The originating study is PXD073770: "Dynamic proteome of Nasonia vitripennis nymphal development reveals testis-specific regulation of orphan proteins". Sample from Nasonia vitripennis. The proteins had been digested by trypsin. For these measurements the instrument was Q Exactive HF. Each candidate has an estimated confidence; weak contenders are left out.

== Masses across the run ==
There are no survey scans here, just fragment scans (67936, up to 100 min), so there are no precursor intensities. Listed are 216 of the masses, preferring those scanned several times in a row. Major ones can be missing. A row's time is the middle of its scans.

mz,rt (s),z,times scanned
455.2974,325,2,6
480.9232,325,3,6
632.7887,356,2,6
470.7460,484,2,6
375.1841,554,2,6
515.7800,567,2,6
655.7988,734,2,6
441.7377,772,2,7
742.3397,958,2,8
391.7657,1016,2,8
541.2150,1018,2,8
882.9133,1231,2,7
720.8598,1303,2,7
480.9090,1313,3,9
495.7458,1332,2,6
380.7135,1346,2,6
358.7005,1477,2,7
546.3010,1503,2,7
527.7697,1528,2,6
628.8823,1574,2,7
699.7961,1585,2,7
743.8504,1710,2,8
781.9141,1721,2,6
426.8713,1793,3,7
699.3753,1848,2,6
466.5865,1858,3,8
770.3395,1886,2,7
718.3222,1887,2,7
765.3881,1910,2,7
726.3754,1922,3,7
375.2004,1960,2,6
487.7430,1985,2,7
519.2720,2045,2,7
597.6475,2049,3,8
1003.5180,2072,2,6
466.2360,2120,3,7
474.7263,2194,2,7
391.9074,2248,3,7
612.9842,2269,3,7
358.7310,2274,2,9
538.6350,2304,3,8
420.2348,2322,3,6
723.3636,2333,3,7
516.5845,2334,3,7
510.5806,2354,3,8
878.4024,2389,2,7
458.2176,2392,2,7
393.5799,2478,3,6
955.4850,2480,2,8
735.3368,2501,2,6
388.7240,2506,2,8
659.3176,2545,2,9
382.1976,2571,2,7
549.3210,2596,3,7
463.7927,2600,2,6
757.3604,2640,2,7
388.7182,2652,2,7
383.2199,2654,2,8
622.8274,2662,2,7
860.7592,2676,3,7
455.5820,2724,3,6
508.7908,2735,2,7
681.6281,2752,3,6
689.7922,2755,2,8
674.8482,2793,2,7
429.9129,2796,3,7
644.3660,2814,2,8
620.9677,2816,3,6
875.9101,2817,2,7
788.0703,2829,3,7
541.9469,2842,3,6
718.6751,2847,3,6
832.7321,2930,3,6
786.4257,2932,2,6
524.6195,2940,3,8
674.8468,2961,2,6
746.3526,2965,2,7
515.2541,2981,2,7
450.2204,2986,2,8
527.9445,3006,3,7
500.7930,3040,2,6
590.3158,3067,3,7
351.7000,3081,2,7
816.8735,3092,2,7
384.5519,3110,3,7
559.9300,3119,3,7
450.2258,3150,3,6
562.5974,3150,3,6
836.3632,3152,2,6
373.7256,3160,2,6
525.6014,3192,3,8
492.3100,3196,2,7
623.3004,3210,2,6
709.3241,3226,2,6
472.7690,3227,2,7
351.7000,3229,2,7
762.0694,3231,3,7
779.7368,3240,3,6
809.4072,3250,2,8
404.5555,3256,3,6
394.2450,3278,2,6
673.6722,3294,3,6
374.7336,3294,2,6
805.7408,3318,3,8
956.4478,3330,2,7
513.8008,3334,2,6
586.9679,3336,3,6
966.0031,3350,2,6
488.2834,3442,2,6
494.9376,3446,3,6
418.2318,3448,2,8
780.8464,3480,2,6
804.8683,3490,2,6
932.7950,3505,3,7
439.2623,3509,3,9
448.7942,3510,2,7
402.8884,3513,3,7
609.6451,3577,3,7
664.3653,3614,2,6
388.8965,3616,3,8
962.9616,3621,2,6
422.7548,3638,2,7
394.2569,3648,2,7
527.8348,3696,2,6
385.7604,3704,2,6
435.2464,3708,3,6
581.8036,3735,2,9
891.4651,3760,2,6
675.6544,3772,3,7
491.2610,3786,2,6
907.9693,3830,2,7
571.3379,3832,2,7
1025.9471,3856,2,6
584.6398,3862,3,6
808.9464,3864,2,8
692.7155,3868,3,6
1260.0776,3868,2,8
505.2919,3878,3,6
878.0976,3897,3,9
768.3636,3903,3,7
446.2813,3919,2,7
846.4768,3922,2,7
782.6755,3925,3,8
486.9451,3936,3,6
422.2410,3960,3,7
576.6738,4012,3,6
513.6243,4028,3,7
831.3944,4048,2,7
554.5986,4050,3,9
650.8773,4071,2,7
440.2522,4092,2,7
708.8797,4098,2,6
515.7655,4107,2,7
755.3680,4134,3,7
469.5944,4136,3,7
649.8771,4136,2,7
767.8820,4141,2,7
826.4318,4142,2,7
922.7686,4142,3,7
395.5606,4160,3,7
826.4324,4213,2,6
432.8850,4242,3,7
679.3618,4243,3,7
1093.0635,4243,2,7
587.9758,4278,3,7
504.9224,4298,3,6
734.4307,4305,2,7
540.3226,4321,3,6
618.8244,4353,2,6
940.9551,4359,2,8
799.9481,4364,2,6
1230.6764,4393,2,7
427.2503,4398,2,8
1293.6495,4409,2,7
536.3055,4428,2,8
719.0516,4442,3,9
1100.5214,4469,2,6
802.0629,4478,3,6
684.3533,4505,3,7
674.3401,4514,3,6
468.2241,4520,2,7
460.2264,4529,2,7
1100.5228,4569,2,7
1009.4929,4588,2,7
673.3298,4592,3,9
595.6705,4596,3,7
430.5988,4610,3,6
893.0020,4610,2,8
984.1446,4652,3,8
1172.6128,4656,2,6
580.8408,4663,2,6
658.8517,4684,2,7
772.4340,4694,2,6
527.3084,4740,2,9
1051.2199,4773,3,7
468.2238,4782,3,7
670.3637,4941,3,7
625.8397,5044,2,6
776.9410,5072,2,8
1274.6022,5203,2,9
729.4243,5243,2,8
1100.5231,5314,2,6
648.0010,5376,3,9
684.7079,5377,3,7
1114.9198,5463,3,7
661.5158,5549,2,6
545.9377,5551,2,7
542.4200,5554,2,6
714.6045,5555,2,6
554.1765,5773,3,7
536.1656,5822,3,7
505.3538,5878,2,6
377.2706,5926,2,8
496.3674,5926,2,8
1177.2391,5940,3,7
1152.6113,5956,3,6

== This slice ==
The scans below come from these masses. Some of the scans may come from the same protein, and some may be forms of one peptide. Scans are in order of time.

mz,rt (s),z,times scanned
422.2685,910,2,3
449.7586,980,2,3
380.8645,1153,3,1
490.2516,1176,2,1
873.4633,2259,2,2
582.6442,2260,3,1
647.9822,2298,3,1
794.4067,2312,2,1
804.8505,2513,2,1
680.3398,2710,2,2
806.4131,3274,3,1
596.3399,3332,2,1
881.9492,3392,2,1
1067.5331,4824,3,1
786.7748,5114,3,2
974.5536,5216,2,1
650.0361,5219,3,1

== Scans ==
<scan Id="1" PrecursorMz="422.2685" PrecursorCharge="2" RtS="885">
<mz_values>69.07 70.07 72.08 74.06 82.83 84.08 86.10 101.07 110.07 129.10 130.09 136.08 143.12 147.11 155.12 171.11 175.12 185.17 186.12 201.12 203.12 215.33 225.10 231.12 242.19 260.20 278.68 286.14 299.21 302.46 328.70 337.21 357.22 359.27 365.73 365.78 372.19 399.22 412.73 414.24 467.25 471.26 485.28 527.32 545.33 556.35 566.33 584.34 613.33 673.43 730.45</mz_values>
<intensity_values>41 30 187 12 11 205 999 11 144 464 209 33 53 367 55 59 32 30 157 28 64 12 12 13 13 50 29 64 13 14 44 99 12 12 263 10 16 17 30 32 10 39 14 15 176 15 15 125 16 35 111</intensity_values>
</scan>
Top hit: IGKGEVIK, fairly confident, 85% or LGKGEVIK, doubtful, 15%
Protein: peptidylprolyl isomerase (100119136, A0A7M7HDK8)
Assignments for the leading candidate: imm(V) 72.08; imm(K-NH3) 84.08; imm(L/I) 86.10; y1-H2O 129.10; y1-NH3 130.09; a2 143.12; y1 147.11; b2 171.11; int(GK) 186.12; y2-H2O 242.19; y2 260.20; int(GEV) 286.14; b3 299.21; y6-NH3++ 328.70; y6++ 337.21; y7-NH3++ 357.22; y3 359.27; y7++ 365.73; int(GKGE) 372.19; int(GEVI) 399.22; b5 485.28; y5-H2O 527.32; y5 545.33; a6 556.35; b6-H2O 566.33; b6 584.34; y6 673.43; y7 730.45

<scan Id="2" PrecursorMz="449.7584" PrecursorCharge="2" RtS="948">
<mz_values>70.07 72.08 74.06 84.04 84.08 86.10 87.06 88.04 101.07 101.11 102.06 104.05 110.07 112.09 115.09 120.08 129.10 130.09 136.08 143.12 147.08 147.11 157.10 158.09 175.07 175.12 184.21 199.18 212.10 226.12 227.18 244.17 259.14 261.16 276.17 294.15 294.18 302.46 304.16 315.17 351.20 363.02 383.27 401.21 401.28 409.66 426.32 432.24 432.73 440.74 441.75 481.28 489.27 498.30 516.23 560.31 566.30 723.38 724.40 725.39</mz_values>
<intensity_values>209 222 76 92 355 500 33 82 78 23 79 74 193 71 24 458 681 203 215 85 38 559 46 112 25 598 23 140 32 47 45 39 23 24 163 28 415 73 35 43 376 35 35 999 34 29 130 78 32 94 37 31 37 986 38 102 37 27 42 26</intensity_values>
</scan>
Top hit: LLRDPER, confident, 99%
Protein: Bee-milk protein (100120303, A0A7M6UD16)
Assignments: imm(P) 70.07; imm(E-H2O) 84.04; imm(L/I) 86.10; imm(D) 88.04; imm(E) 102.06; imm(R-NH3) 112.09; y1-NH3 158.09; y1 175.12; a2 199.18; b2 227.18; y2 304.16; b3 383.27; y3 401.21; b4-NH3 481.28; b4 498.30; y4 516.23; b6 724.40

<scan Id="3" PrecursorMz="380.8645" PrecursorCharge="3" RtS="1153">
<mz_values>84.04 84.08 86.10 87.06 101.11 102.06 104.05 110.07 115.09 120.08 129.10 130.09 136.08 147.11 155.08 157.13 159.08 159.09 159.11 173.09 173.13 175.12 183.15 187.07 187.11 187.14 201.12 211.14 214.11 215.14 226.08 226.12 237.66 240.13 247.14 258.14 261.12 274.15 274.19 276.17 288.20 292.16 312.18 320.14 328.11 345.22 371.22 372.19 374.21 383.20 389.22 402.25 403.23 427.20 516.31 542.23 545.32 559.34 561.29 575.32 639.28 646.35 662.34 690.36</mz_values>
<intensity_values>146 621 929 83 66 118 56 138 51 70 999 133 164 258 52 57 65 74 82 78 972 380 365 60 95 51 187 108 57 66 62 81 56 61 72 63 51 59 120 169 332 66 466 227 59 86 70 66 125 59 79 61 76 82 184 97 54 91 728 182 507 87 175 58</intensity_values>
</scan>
Top hit: KYPIPDDHR, confident, 99%
Protein: Bee-milk protein (100120303, A0A7M6UD16)
Assignments: imm(K-NH3) 84.08; imm(L/I) 86.10; a1 101.11; imm(H) 110.07; imm(Y) 136.08; y1 175.12; y3++ 214.11; b2-H2O 274.15; b2 292.16; y2 312.18; y5++ 320.14; int(PDD) 328.11; b3-NH3 372.19; b3 389.22; y3 427.20; y4 542.23; y5 639.28

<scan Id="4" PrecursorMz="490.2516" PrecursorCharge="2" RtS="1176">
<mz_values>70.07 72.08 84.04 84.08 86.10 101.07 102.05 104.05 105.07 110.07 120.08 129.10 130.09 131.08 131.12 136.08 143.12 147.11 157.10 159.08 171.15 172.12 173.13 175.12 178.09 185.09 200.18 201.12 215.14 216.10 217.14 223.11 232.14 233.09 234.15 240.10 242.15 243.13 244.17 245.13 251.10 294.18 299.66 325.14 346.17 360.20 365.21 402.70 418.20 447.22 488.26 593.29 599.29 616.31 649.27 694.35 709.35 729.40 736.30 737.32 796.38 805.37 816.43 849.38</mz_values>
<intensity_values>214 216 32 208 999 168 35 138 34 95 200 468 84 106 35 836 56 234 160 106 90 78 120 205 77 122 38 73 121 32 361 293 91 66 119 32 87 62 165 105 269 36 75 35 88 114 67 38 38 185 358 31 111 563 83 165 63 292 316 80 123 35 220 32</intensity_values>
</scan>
Top hit: YSIQQQGR, confident, 99%
Protein: Bee-milk protein (100120303, A0A7M6UD16)
Assignments: imm(Q-NH3) 84.04; imm(L/I) 86.10; imm(Q) 101.07; imm(Y) 136.08; int(SI-CO) 173.13; y1 175.12; int(SI) 201.12; a2 223.11; y2 232.14; b2-H2O 233.09; int(IQ) 242.15; b2 251.10; b3-H2O 346.17; y3 360.20; y6++ 365.21; y4 488.26; y5-NH3 599.29; y5 616.31; y6 729.40; y7 816.43

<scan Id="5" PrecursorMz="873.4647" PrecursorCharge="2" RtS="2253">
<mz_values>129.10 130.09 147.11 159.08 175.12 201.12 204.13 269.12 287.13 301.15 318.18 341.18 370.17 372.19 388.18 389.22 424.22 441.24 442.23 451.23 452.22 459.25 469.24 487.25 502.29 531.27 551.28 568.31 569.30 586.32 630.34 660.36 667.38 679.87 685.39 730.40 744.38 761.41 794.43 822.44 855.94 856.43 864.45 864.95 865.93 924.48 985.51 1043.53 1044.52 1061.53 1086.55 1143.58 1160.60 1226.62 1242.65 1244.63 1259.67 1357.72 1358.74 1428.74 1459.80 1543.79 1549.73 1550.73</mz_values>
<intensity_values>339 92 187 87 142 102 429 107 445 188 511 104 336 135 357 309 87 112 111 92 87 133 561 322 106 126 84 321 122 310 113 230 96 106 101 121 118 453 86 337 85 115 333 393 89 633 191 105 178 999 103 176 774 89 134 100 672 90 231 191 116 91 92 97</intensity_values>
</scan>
Top hit: TGQTVVVHYTGTLANGK, confident, 99%
Protein: peptidylprolyl isomerase (100119136, A0A7M7HDK8)
Assignments: y1-H2O 129.10; y1-NH3 130.09; y1 147.11; b2 159.08; int(TV) 201.12; y2 204.13; b3-H2O 269.12; b3 287.13; y3-NH3 301.15; y3 318.18; b4-H2O 370.17; y4-NH3 372.19; b4 388.18; y4 389.22; a5 459.25; b5-H2O 469.24; b5 487.25; y5 502.29; y10++ 531.27; b6-H2O 568.31; b6 586.32; y12++ 630.34; y7 660.36; b7-H2O 667.38; y13++ 679.87; b7 685.39; y14++ 730.40; y8 761.41; y15++ 794.43; b8 822.44; prec-H2O++ 864.45; prec-NH3++ 864.95; y9 924.48; b9 985.51; y10-H2O 1043.53; y10-NH3 1044.52; y10 1061.53; b10 1086.55; b11 1143.58; y11 1160.60; b12-H2O 1226.62; y12-NH3 1242.65; b12 1244.63; y12 1259.67; y13 1358.74; b14 1428.74; y14 1459.80

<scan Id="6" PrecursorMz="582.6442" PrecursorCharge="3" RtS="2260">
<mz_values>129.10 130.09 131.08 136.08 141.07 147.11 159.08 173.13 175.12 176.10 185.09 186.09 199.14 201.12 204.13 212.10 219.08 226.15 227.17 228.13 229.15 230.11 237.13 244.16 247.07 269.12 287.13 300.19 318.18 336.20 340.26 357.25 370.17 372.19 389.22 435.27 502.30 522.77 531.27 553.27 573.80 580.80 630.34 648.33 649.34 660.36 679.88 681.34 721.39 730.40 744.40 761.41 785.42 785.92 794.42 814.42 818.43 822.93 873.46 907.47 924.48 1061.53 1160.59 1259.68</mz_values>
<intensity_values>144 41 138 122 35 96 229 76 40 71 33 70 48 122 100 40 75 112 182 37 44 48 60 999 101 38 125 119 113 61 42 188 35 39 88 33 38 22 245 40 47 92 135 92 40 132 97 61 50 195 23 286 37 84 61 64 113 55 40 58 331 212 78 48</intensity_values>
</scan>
Same neutral mass as scan 5, in a different charge state and at about the same time. The peaks in common include scan 5's y10, y10++, y11, y12, y12++, y13++, y14++ and y15++.
Top hit: TGQTVVVHYTGTLANGK, confident, 99%
Protein: peptidylprolyl isomerase (100119136, A0A7M7HDK8)
Assignments: y1-H2O 129.10; y1-NH3 130.09; a2 131.08; imm(Y) 136.08; b2-H2O 141.07; y1 147.11; b2 159.08; int(TV-CO) 173.13; int(GQ) 186.09; int(VV) 199.14; int(TV) 201.12; y2 204.13; int(QT-H2O) 212.10; int(QT) 230.11; int(VH) 237.13; b3-H2O 269.12; b3 287.13; int(TVV) 300.19; y3 318.18; int(VVH) 336.20; b4-H2O 370.17; y4-NH3 372.19; y4 389.22; int(VVVH) 435.27; y5 502.30; y10++ 531.27; y11++ 580.80; y12++ 630.34; y7 660.36; y13++ 679.88; y14-H2O++ 721.39; y14++ 730.40; y8 761.41; y15-H2O++ 785.42; y15-NH3++ 785.92; y15++ 794.42; y16-NH3++ 814.42; y16++ 822.93; prec++ 873.46; y9 924.48; y10 1061.53; y11 1160.59; y12 1259.68

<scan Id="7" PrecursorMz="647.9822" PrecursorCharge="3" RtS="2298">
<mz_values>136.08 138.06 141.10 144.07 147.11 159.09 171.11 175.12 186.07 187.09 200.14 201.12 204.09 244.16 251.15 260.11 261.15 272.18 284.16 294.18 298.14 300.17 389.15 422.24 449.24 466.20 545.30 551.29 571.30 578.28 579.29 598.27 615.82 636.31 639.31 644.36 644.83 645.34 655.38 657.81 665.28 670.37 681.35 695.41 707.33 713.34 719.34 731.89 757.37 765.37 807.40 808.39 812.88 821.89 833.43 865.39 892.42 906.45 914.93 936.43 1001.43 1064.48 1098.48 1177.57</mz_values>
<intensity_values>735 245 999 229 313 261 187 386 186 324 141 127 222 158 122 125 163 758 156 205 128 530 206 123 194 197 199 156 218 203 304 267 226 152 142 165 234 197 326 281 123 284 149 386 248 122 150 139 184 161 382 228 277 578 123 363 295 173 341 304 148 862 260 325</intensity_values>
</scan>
Top hit: LWEAQHLGAAGTEESTNK, confident, 99%
Protein: Iron-sulfur clusters transporter ABCB7, mitochondrial (A0A7M7G702)
Assignments: y1 147.11; imm(W) 159.09; y2 261.15; a2 272.18; b2 300.17; y4 449.24; int(EAQH) 466.20; y5 578.28; y13++ 657.81; y6 707.33; y14-NH3++ 713.34; y15++ 757.37; b6 765.37; y16-H2O++ 812.88; y16++ 821.89; y8 865.39; y17++ 914.93; y9 936.43; y11 1064.48; y12 1177.57

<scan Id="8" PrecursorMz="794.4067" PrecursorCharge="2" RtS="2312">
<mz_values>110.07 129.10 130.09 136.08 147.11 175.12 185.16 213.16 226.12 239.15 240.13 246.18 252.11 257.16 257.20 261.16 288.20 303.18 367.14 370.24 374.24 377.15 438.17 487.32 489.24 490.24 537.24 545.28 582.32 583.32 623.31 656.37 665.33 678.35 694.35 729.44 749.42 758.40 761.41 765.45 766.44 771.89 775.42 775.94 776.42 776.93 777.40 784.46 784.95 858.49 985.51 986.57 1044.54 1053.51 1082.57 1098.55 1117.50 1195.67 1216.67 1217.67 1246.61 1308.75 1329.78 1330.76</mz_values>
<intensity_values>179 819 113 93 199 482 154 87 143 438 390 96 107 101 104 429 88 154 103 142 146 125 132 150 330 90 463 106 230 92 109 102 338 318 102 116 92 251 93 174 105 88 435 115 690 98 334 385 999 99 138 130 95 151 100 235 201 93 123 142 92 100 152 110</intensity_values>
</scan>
Top hit: ARLTC[Carbamidomethyl]PPEVAYGPR isolated at M+1, doubtful, 30% or VDQKPKENSAEDVK isolated at M+1, doubtful, 5%
Protein: peptidylprolyl isomerase (100119136, A0A7M7HDK8), if the peptide is right
Assignments for the leading candidate: imm(Y) 136.08; y1 175.12; y13++ 758.40; y9 985.51; y11 1246.61

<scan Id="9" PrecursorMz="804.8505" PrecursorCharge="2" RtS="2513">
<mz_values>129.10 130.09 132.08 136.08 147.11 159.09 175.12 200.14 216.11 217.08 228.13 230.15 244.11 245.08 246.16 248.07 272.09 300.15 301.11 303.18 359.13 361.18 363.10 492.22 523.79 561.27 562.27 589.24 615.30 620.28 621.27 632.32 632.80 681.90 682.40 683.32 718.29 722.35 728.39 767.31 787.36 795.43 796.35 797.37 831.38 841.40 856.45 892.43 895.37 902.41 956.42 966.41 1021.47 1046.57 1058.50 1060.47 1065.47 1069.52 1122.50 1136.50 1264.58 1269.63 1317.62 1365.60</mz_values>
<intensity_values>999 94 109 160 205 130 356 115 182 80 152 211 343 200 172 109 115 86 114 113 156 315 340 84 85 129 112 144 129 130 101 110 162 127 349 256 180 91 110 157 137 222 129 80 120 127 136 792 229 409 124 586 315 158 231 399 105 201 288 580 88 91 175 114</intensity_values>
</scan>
Top hit: GWDQGVAQM[Oxidation]C[Carbamidomethyl]VGER, confident, 99%
Protein: peptidylprolyl isomerase (100119136, A0A7M7HDK8)
Assignments: imm(W) 159.09; y1 175.12; a2 216.11; int(GVA) 228.13; b2 244.11; int(DQG) 301.11; b3 359.13; y3 361.18; y5 620.28; y6 767.31; y7-CH4SO 831.38; y7 895.37; y8-CH4SO 902.41; y8 966.41; y10-CH4SO 1058.50; y10 1122.50

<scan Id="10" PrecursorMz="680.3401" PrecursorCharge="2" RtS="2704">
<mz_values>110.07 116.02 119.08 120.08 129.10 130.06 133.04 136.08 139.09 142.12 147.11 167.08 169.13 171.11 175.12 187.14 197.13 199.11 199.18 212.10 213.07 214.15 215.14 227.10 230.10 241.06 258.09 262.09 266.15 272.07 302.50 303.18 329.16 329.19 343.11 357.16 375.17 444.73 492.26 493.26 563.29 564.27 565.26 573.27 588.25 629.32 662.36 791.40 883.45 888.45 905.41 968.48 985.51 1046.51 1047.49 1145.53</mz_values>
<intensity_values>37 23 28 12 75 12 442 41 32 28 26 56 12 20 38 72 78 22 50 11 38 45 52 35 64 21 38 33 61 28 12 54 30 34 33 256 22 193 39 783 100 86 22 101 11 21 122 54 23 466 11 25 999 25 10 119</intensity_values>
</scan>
Top hit: LTC[Carbamidomethyl]PPEVAYGPR, confident, 99%
Protein: peptidylprolyl isomerase (100119136, A0A7M7HDK8)
Assignments: imm(C(cam)) 133.04; imm(Y) 136.08; int(VA) 171.11; y1 175.12; a2 187.14; b2-H2O 197.13; int(PE-CO) 199.11; b2 215.14; int(PE) 227.10; int(C[Carbamidomethyl]P-CO) 230.10; int(C[Carbamidomethyl]P) 258.09; int(TC[Carbamidomethyl]) 262.09; y3 329.19; b3-H2O 357.16; b3 375.17; y8++ 444.73; y4 492.26; y9++ 493.26; y5 563.29; y10-H2O++ 564.27; y10++ 573.27; y6 662.36; y7 791.40; y8 888.45; y9-NH3 968.48; y9 985.51; y10 1145.53

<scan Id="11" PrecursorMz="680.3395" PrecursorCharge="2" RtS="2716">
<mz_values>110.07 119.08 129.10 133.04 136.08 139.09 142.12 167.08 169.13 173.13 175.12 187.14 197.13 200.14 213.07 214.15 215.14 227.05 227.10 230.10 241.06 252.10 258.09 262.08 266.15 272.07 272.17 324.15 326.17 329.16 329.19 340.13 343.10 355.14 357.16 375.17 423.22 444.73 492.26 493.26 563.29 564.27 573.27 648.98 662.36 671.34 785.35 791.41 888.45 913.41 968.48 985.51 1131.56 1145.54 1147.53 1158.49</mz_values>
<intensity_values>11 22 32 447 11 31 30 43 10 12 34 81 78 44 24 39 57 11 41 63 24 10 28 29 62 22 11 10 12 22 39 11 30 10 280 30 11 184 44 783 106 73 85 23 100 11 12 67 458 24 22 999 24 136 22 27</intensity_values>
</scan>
Same precursor as scan 10 and at about the same time. The peaks in common include scan 10's y6, y7, y8, y8++, y9, y9++, y10 and y10++.
Top hit: LTC[Carbamidomethyl]PPEVAYGPR, confident, 99%
Protein: peptidylprolyl isomerase (100119136, A0A7M7HDK8)
Assignments: imm(C(cam)) 133.04; imm(Y) 136.08; y1 175.12; a2 187.14; b2-H2O 197.13; b2 215.14; int(PE) 227.10; int(C[Carbamidomethyl]P-CO) 230.10; int(C[Carbamidomethyl]P) 258.09; int(TC[Carbamidomethyl]) 262.08; y2 272.17; int(PPE) 324.15; int(PEV) 326.17; y3 329.19; int(C[Carbamidomethyl]PP) 355.14; b3-H2O 357.16; b3 375.17; int(PPEV) 423.22; y8++ 444.73; y4 492.26; y9++ 493.26; y5 563.29; y10-H2O++ 564.27; y10++ 573.27; y6 662.36; prec-H2O++ 671.34; y7 791.41; y8 888.45; y9-NH3 968.48; y9 985.51; y10 1145.54

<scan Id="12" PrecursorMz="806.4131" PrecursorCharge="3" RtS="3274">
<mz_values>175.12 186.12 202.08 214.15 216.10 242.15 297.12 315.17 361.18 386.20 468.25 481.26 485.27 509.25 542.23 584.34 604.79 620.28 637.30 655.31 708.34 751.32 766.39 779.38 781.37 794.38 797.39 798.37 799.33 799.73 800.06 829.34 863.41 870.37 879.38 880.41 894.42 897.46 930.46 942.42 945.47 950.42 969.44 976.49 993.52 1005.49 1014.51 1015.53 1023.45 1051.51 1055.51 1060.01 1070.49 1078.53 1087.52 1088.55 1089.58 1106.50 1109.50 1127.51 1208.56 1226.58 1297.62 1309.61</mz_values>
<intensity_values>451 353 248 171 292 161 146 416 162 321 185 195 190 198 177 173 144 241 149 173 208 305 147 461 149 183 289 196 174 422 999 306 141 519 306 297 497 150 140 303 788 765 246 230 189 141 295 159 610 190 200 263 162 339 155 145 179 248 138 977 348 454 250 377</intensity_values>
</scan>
Relative to scan 9, this peptide measures about 808.53 Da heavier. Shared peaks include scan 9's y1, y3 and y5.
Top hit: IGKGEVIKGWDQGVAQMC[Carbamidomethyl]VGER, fairly confident, 90%
Protein: peptidylprolyl isomerase (100119136, A0A7M7HDK8)
Assignments: y1 175.12; y3 361.18; b5-NH3 468.25; b5 485.27; b6 584.34; y5 620.28; y6 751.32; y7 879.38; y8 950.42; y19++ 1060.01; y10 1106.50
Probably mixed in: QLFHPEQLITGKEDAANNYAR [z=3] - b2 242.15; y5 637.30; y6 708.34; y7 779.38; b8 993.52; y9 1023.45; y11 1208.56; y12 1309.61

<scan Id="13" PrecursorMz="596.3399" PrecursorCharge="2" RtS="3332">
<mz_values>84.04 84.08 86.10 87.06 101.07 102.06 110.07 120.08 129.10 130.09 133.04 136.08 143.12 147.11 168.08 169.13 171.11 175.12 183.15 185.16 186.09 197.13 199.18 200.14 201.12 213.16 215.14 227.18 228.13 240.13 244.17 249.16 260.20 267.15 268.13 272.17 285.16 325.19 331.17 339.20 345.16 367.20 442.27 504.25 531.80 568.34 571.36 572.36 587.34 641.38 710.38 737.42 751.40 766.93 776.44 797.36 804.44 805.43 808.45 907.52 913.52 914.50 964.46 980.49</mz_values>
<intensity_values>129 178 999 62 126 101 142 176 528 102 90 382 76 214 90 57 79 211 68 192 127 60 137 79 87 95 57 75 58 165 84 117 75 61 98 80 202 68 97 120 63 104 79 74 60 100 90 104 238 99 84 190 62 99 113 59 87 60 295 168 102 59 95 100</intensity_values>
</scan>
Top hit: QGVVASLNYIK, confident, 99%
Protein: Bee-milk protein (100120303, A0A7M6UD16)
Assignments: imm(Q-NH3) 84.04; imm(K-NH3) 84.08; imm(L/I) 86.10; imm(N) 87.06; a1 101.07; y1-H2O 129.10; y1-NH3 130.09; imm(Y) 136.08; int(VA-CO) 143.12; y1 147.11; b2-H2O 168.08; int(VA) 171.11; b2 186.09; int(LN-CO) 200.14; int(SL) 201.12; int(LN) 228.13; y2 260.20; b3-H2O 267.15; b3-NH3 268.13; b3 285.16; b4-NH3 367.20; prec-H2O++ 587.34; y6 737.42; y7 808.45; y8 907.52

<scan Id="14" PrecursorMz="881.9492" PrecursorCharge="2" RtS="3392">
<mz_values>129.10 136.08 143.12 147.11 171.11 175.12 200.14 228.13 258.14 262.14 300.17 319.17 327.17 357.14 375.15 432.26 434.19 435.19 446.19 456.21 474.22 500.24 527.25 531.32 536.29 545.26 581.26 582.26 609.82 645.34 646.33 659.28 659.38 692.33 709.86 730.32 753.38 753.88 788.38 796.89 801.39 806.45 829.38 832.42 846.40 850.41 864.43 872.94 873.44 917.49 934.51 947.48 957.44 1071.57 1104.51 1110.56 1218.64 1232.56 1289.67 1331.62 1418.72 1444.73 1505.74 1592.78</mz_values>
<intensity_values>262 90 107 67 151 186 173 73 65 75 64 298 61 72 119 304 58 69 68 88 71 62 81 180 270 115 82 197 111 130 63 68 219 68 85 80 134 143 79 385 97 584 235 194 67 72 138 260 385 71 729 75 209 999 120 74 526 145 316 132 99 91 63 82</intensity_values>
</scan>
Top hit: VASSEAFHQFQVLGSR, confident, 99%
Protein: Bee-milk protein (100120303, A0A7M6UD16)
Assignments: a2 143.12; b2 171.11; y1 175.12; int(QV-CO) 200.14; int(QV) 228.13; b3 258.14; y3 319.17; b4-H2O 327.17; int(ASSE) 375.15; y4 432.26; int(SEAF) 435.19; b5-H2O 456.21; b5 474.22; b6-H2O 527.25; y5 531.32; y9++ 536.29; b6 545.26; y10++ 609.82; y11++ 645.34; y6 659.38; b7 692.33; y12++ 709.86; y13++ 753.38; y13++ 13C 753.88; y14-NH3++ 788.38; y14++ 796.89; a8 801.39; y7 806.45; b8 829.38; y15++ 832.42; prec-H2O++ 872.94; prec-NH3++ 873.44; y8 934.51; b9 957.44; y9 1071.57; b10 1104.51; y10 1218.64; b11 1232.56; y11 1289.67; y12 1418.72; b13 1444.73; y13 1505.74; y14 1592.78

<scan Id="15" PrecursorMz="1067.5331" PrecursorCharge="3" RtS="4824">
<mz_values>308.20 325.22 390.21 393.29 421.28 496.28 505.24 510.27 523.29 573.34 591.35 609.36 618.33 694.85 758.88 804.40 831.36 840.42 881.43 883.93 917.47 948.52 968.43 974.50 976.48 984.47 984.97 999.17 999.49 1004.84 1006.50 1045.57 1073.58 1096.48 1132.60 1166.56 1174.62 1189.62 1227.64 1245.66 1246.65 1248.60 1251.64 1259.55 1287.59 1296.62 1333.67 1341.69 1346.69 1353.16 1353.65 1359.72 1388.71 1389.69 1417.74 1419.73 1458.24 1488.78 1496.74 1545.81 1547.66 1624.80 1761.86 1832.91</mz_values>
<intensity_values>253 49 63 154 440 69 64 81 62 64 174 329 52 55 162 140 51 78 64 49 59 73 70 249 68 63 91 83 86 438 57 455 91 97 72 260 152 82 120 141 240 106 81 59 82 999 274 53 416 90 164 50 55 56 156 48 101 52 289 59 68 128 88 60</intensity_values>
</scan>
Top hit: TSPPLIPYPSWEAHQYSGGSPPEIVSTFR, confident, 99%
Protein: Bee-milk protein (100120303, A0A7M6UD16)
Assignments: int(PPL) 308.20; int(PPLI) 421.28; b5 496.28; y4 510.27; y9++ 523.29; b6-H2O 591.35; b6 609.36; y15-NH3++ 804.40; y16++ 881.43; y8 948.52; b18++ 1006.50; y9 1045.57; y10 1132.60; y21++ 1166.56; y11 1189.62; y12 1246.65; b24++ 1296.62; y13 1333.67; y24++ 1353.16; y24++ 13C 1353.65; b26++ 1389.69; y26++ 1458.24; y14 1496.74; y15 1624.80; y16 1761.86; y17 1832.91

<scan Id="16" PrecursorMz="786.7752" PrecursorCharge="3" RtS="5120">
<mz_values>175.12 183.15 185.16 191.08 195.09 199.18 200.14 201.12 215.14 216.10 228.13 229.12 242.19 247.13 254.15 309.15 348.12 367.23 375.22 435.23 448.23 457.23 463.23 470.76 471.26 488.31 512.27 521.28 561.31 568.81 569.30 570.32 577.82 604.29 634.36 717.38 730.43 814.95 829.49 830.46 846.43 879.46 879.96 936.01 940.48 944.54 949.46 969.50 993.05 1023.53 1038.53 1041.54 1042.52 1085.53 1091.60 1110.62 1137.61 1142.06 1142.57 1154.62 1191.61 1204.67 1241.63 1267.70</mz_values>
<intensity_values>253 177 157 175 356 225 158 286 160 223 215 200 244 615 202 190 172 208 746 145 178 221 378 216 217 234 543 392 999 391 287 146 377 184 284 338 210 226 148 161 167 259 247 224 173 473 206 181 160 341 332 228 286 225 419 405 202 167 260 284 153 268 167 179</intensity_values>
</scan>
Top hit: GHPGVIPPNATLIFDVELLKVE, confident, 99%
Protein: peptidylprolyl isomerase (100119136, A0A7M7HDK8)
Assignments: b2 195.09; int(TL) 215.14; y2-H2O 229.12; int(LK) 242.19; y2 247.13; int(PGV) 254.15; int(PPN) 309.15; int(PGVI) 367.23; y3 375.22; b9++ 435.23; b5 448.23; int(DVEL) 457.23; b10++ 470.76; b10++ 13C 471.26; y4 488.31; b11-H2O++ 512.27; b11++ 521.28; b6 561.31; b12-H2O++ 568.81; b12-NH3++ 569.30; b12++ 577.82; b13++ 634.36; y6 730.43; b16++ 814.95; y7 829.49; b17++ 879.46; b18++ 936.01; b10 940.48; y8 944.54; b11-H2O 1023.53; b11 1041.54; y9 1091.60; b12-NH3 1137.61; b12 1154.62; y10 1204.67; b13 1267.70

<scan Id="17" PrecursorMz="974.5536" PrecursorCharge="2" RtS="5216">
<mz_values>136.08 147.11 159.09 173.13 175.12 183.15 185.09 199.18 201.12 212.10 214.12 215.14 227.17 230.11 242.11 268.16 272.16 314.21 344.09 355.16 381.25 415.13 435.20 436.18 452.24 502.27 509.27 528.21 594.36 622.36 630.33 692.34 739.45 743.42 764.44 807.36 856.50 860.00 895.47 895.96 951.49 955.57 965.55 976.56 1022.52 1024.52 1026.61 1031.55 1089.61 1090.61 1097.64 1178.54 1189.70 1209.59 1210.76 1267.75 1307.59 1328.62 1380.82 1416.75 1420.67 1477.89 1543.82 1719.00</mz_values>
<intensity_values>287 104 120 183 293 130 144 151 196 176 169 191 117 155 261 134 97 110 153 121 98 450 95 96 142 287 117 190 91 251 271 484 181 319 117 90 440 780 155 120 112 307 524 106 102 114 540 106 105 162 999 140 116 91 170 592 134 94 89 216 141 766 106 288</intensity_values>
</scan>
Top hit: QTPGSPLGIAAVLLQGAQAR, confident, 98%
Protein: calcium/calmodulin-dependent protein kinase (A0A7M7H3L8)
Assignments: y1 175.12; int(SP) 185.09; int(LL-CO) 199.18; b2-H2O 212.10; int(LL) 227.17; b2 230.11; int(PGS) 242.11; int(PLG) 268.16; int(PLGI) 381.25; y5 502.27; y6 630.33; y15++ 739.45; y7 743.42; y8 856.50; y18++ 860.00; y9 955.57; prec-H2O++ 965.55; y10 1026.61; y11 1097.64; y13 1267.75; y14 1380.82; y15 1477.89; y18 1719.00

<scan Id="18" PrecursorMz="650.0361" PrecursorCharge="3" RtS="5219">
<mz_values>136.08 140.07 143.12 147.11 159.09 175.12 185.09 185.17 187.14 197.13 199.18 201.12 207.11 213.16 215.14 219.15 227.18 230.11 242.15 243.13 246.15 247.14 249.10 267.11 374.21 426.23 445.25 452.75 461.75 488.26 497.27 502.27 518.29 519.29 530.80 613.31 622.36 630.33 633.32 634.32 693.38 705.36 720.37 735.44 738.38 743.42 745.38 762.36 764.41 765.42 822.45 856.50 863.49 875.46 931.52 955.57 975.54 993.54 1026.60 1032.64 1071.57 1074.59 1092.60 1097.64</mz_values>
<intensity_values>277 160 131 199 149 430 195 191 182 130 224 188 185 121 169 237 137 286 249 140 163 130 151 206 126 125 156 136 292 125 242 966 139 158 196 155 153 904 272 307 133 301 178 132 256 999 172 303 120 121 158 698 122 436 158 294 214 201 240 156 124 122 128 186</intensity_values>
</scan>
The same neutral mass as scan 17, at another charge and at about the same time. Shared peaks include scan 17's y1, y5, y6, y7, y8, y9, y10 and y11.
Top hit: QTPGSPLGIAAVLLQGAQAR, confident, 99%
Protein: calcium/calmodulin-dependent protein kinase (A0A7M7H3L8)
Assignments: y1 175.12; int(SP) 185.09; int(VL-CO) 185.17; int(LL-CO) 199.18; int(VL) 213.16; int(LL) 227.18; b2 230.11; int(LQ) 242.15; y2 246.15; y3 374.21; y4 445.25; y5 502.27; y6-NH3 613.31; y6 630.33; b8-H2O 720.37; b8 738.38; y7 743.42; y8 856.50; y9 955.57; b11-H2O 975.54; b11 993.54; y10 1026.60; b12-H2O 1074.59; b12 1092.60; y11 1097.64

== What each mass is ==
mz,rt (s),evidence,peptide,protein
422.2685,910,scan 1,IGKGEVIK,peptidylprolyl isomerase (A0A7M7HDK8)
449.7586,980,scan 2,LLRDPER,Bee-milk protein (A0A7M6UD16)
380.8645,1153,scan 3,KYPIPDDHR,Bee-milk protein (A0A7M6UD16)
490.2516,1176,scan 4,YSIQQQGR,Bee-milk protein (A0A7M6UD16)
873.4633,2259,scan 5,TGQTVVVHYTGTLANGK,peptidylprolyl isomerase (A0A7M7HDK8)
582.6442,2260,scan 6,TGQTVVVHYTGTLANGK,peptidylprolyl isomerase (A0A7M7HDK8)
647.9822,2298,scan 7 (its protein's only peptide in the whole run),LWEAQHLGAAGTEESTNK,"Iron-sulfur clusters transporter ABCB7, mitochondrial (A0A7M7G702) (rests on one peptide)"
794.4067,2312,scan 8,ARLTC[Carbamidomethyl]PPEVAYGPR isolated at M+1 (only a guess),"peptidylprolyl isomerase (A0A7M7HDK8), if the peptide is right"
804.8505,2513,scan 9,GWDQGVAQM[Oxidation]C[Carbamidomethyl]VGER,peptidylprolyl isomerase (A0A7M7HDK8)
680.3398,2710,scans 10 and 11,LTC[Carbamidomethyl]PPEVAYGPR,peptidylprolyl isomerase (A0A7M7HDK8)
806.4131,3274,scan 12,IGKGEVIKGWDQGVAQMC[Carbamidomethyl]VGER,peptidylprolyl isomerase (A0A7M7HDK8)
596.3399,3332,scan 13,QGVVASLNYIK,Bee-milk protein (A0A7M6UD16)
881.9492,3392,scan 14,VASSEAFHQFQVLGSR,Bee-milk protein (A0A7M6UD16)
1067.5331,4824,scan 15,TSPPLIPYPSWEAHQYSGGSPPEIVSTFR,Bee-milk protein (A0A7M6UD16)
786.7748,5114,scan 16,GHPGVIPPNATLIFDVELLKVE,peptidylprolyl isomerase (A0A7M7HDK8)
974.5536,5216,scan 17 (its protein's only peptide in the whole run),QTPGSPLGIAAVLLQGAQAR,calcium/calmodulin-dependent protein kinase (A0A7M7H3L8) (rests on one peptide)
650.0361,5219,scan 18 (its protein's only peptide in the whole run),QTPGSPLGIAAVLLQGAQAR,calcium/calmodulin-dependent protein kinase (A0A7M7H3L8) (rests on one peptide)

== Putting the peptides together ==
- Scans 1, 5, 6, 9, 10, 11, 12 and 16: 6 peptides of peptidylprolyl isomerase (100119136, A0A7M7HDK8). These scans cover residues 19-35, 51-72 and 75-108 of its 108 residues. Scan 8 may belong here too.
- Scans 2, 3, 4, 13, 14 and 15: 6 peptides of Bee-milk protein (100120303, A0A7M6UD16). These scans cover residues 72-82, 88-116, 160-168, 271-293 and 330-337 of its 456 residues.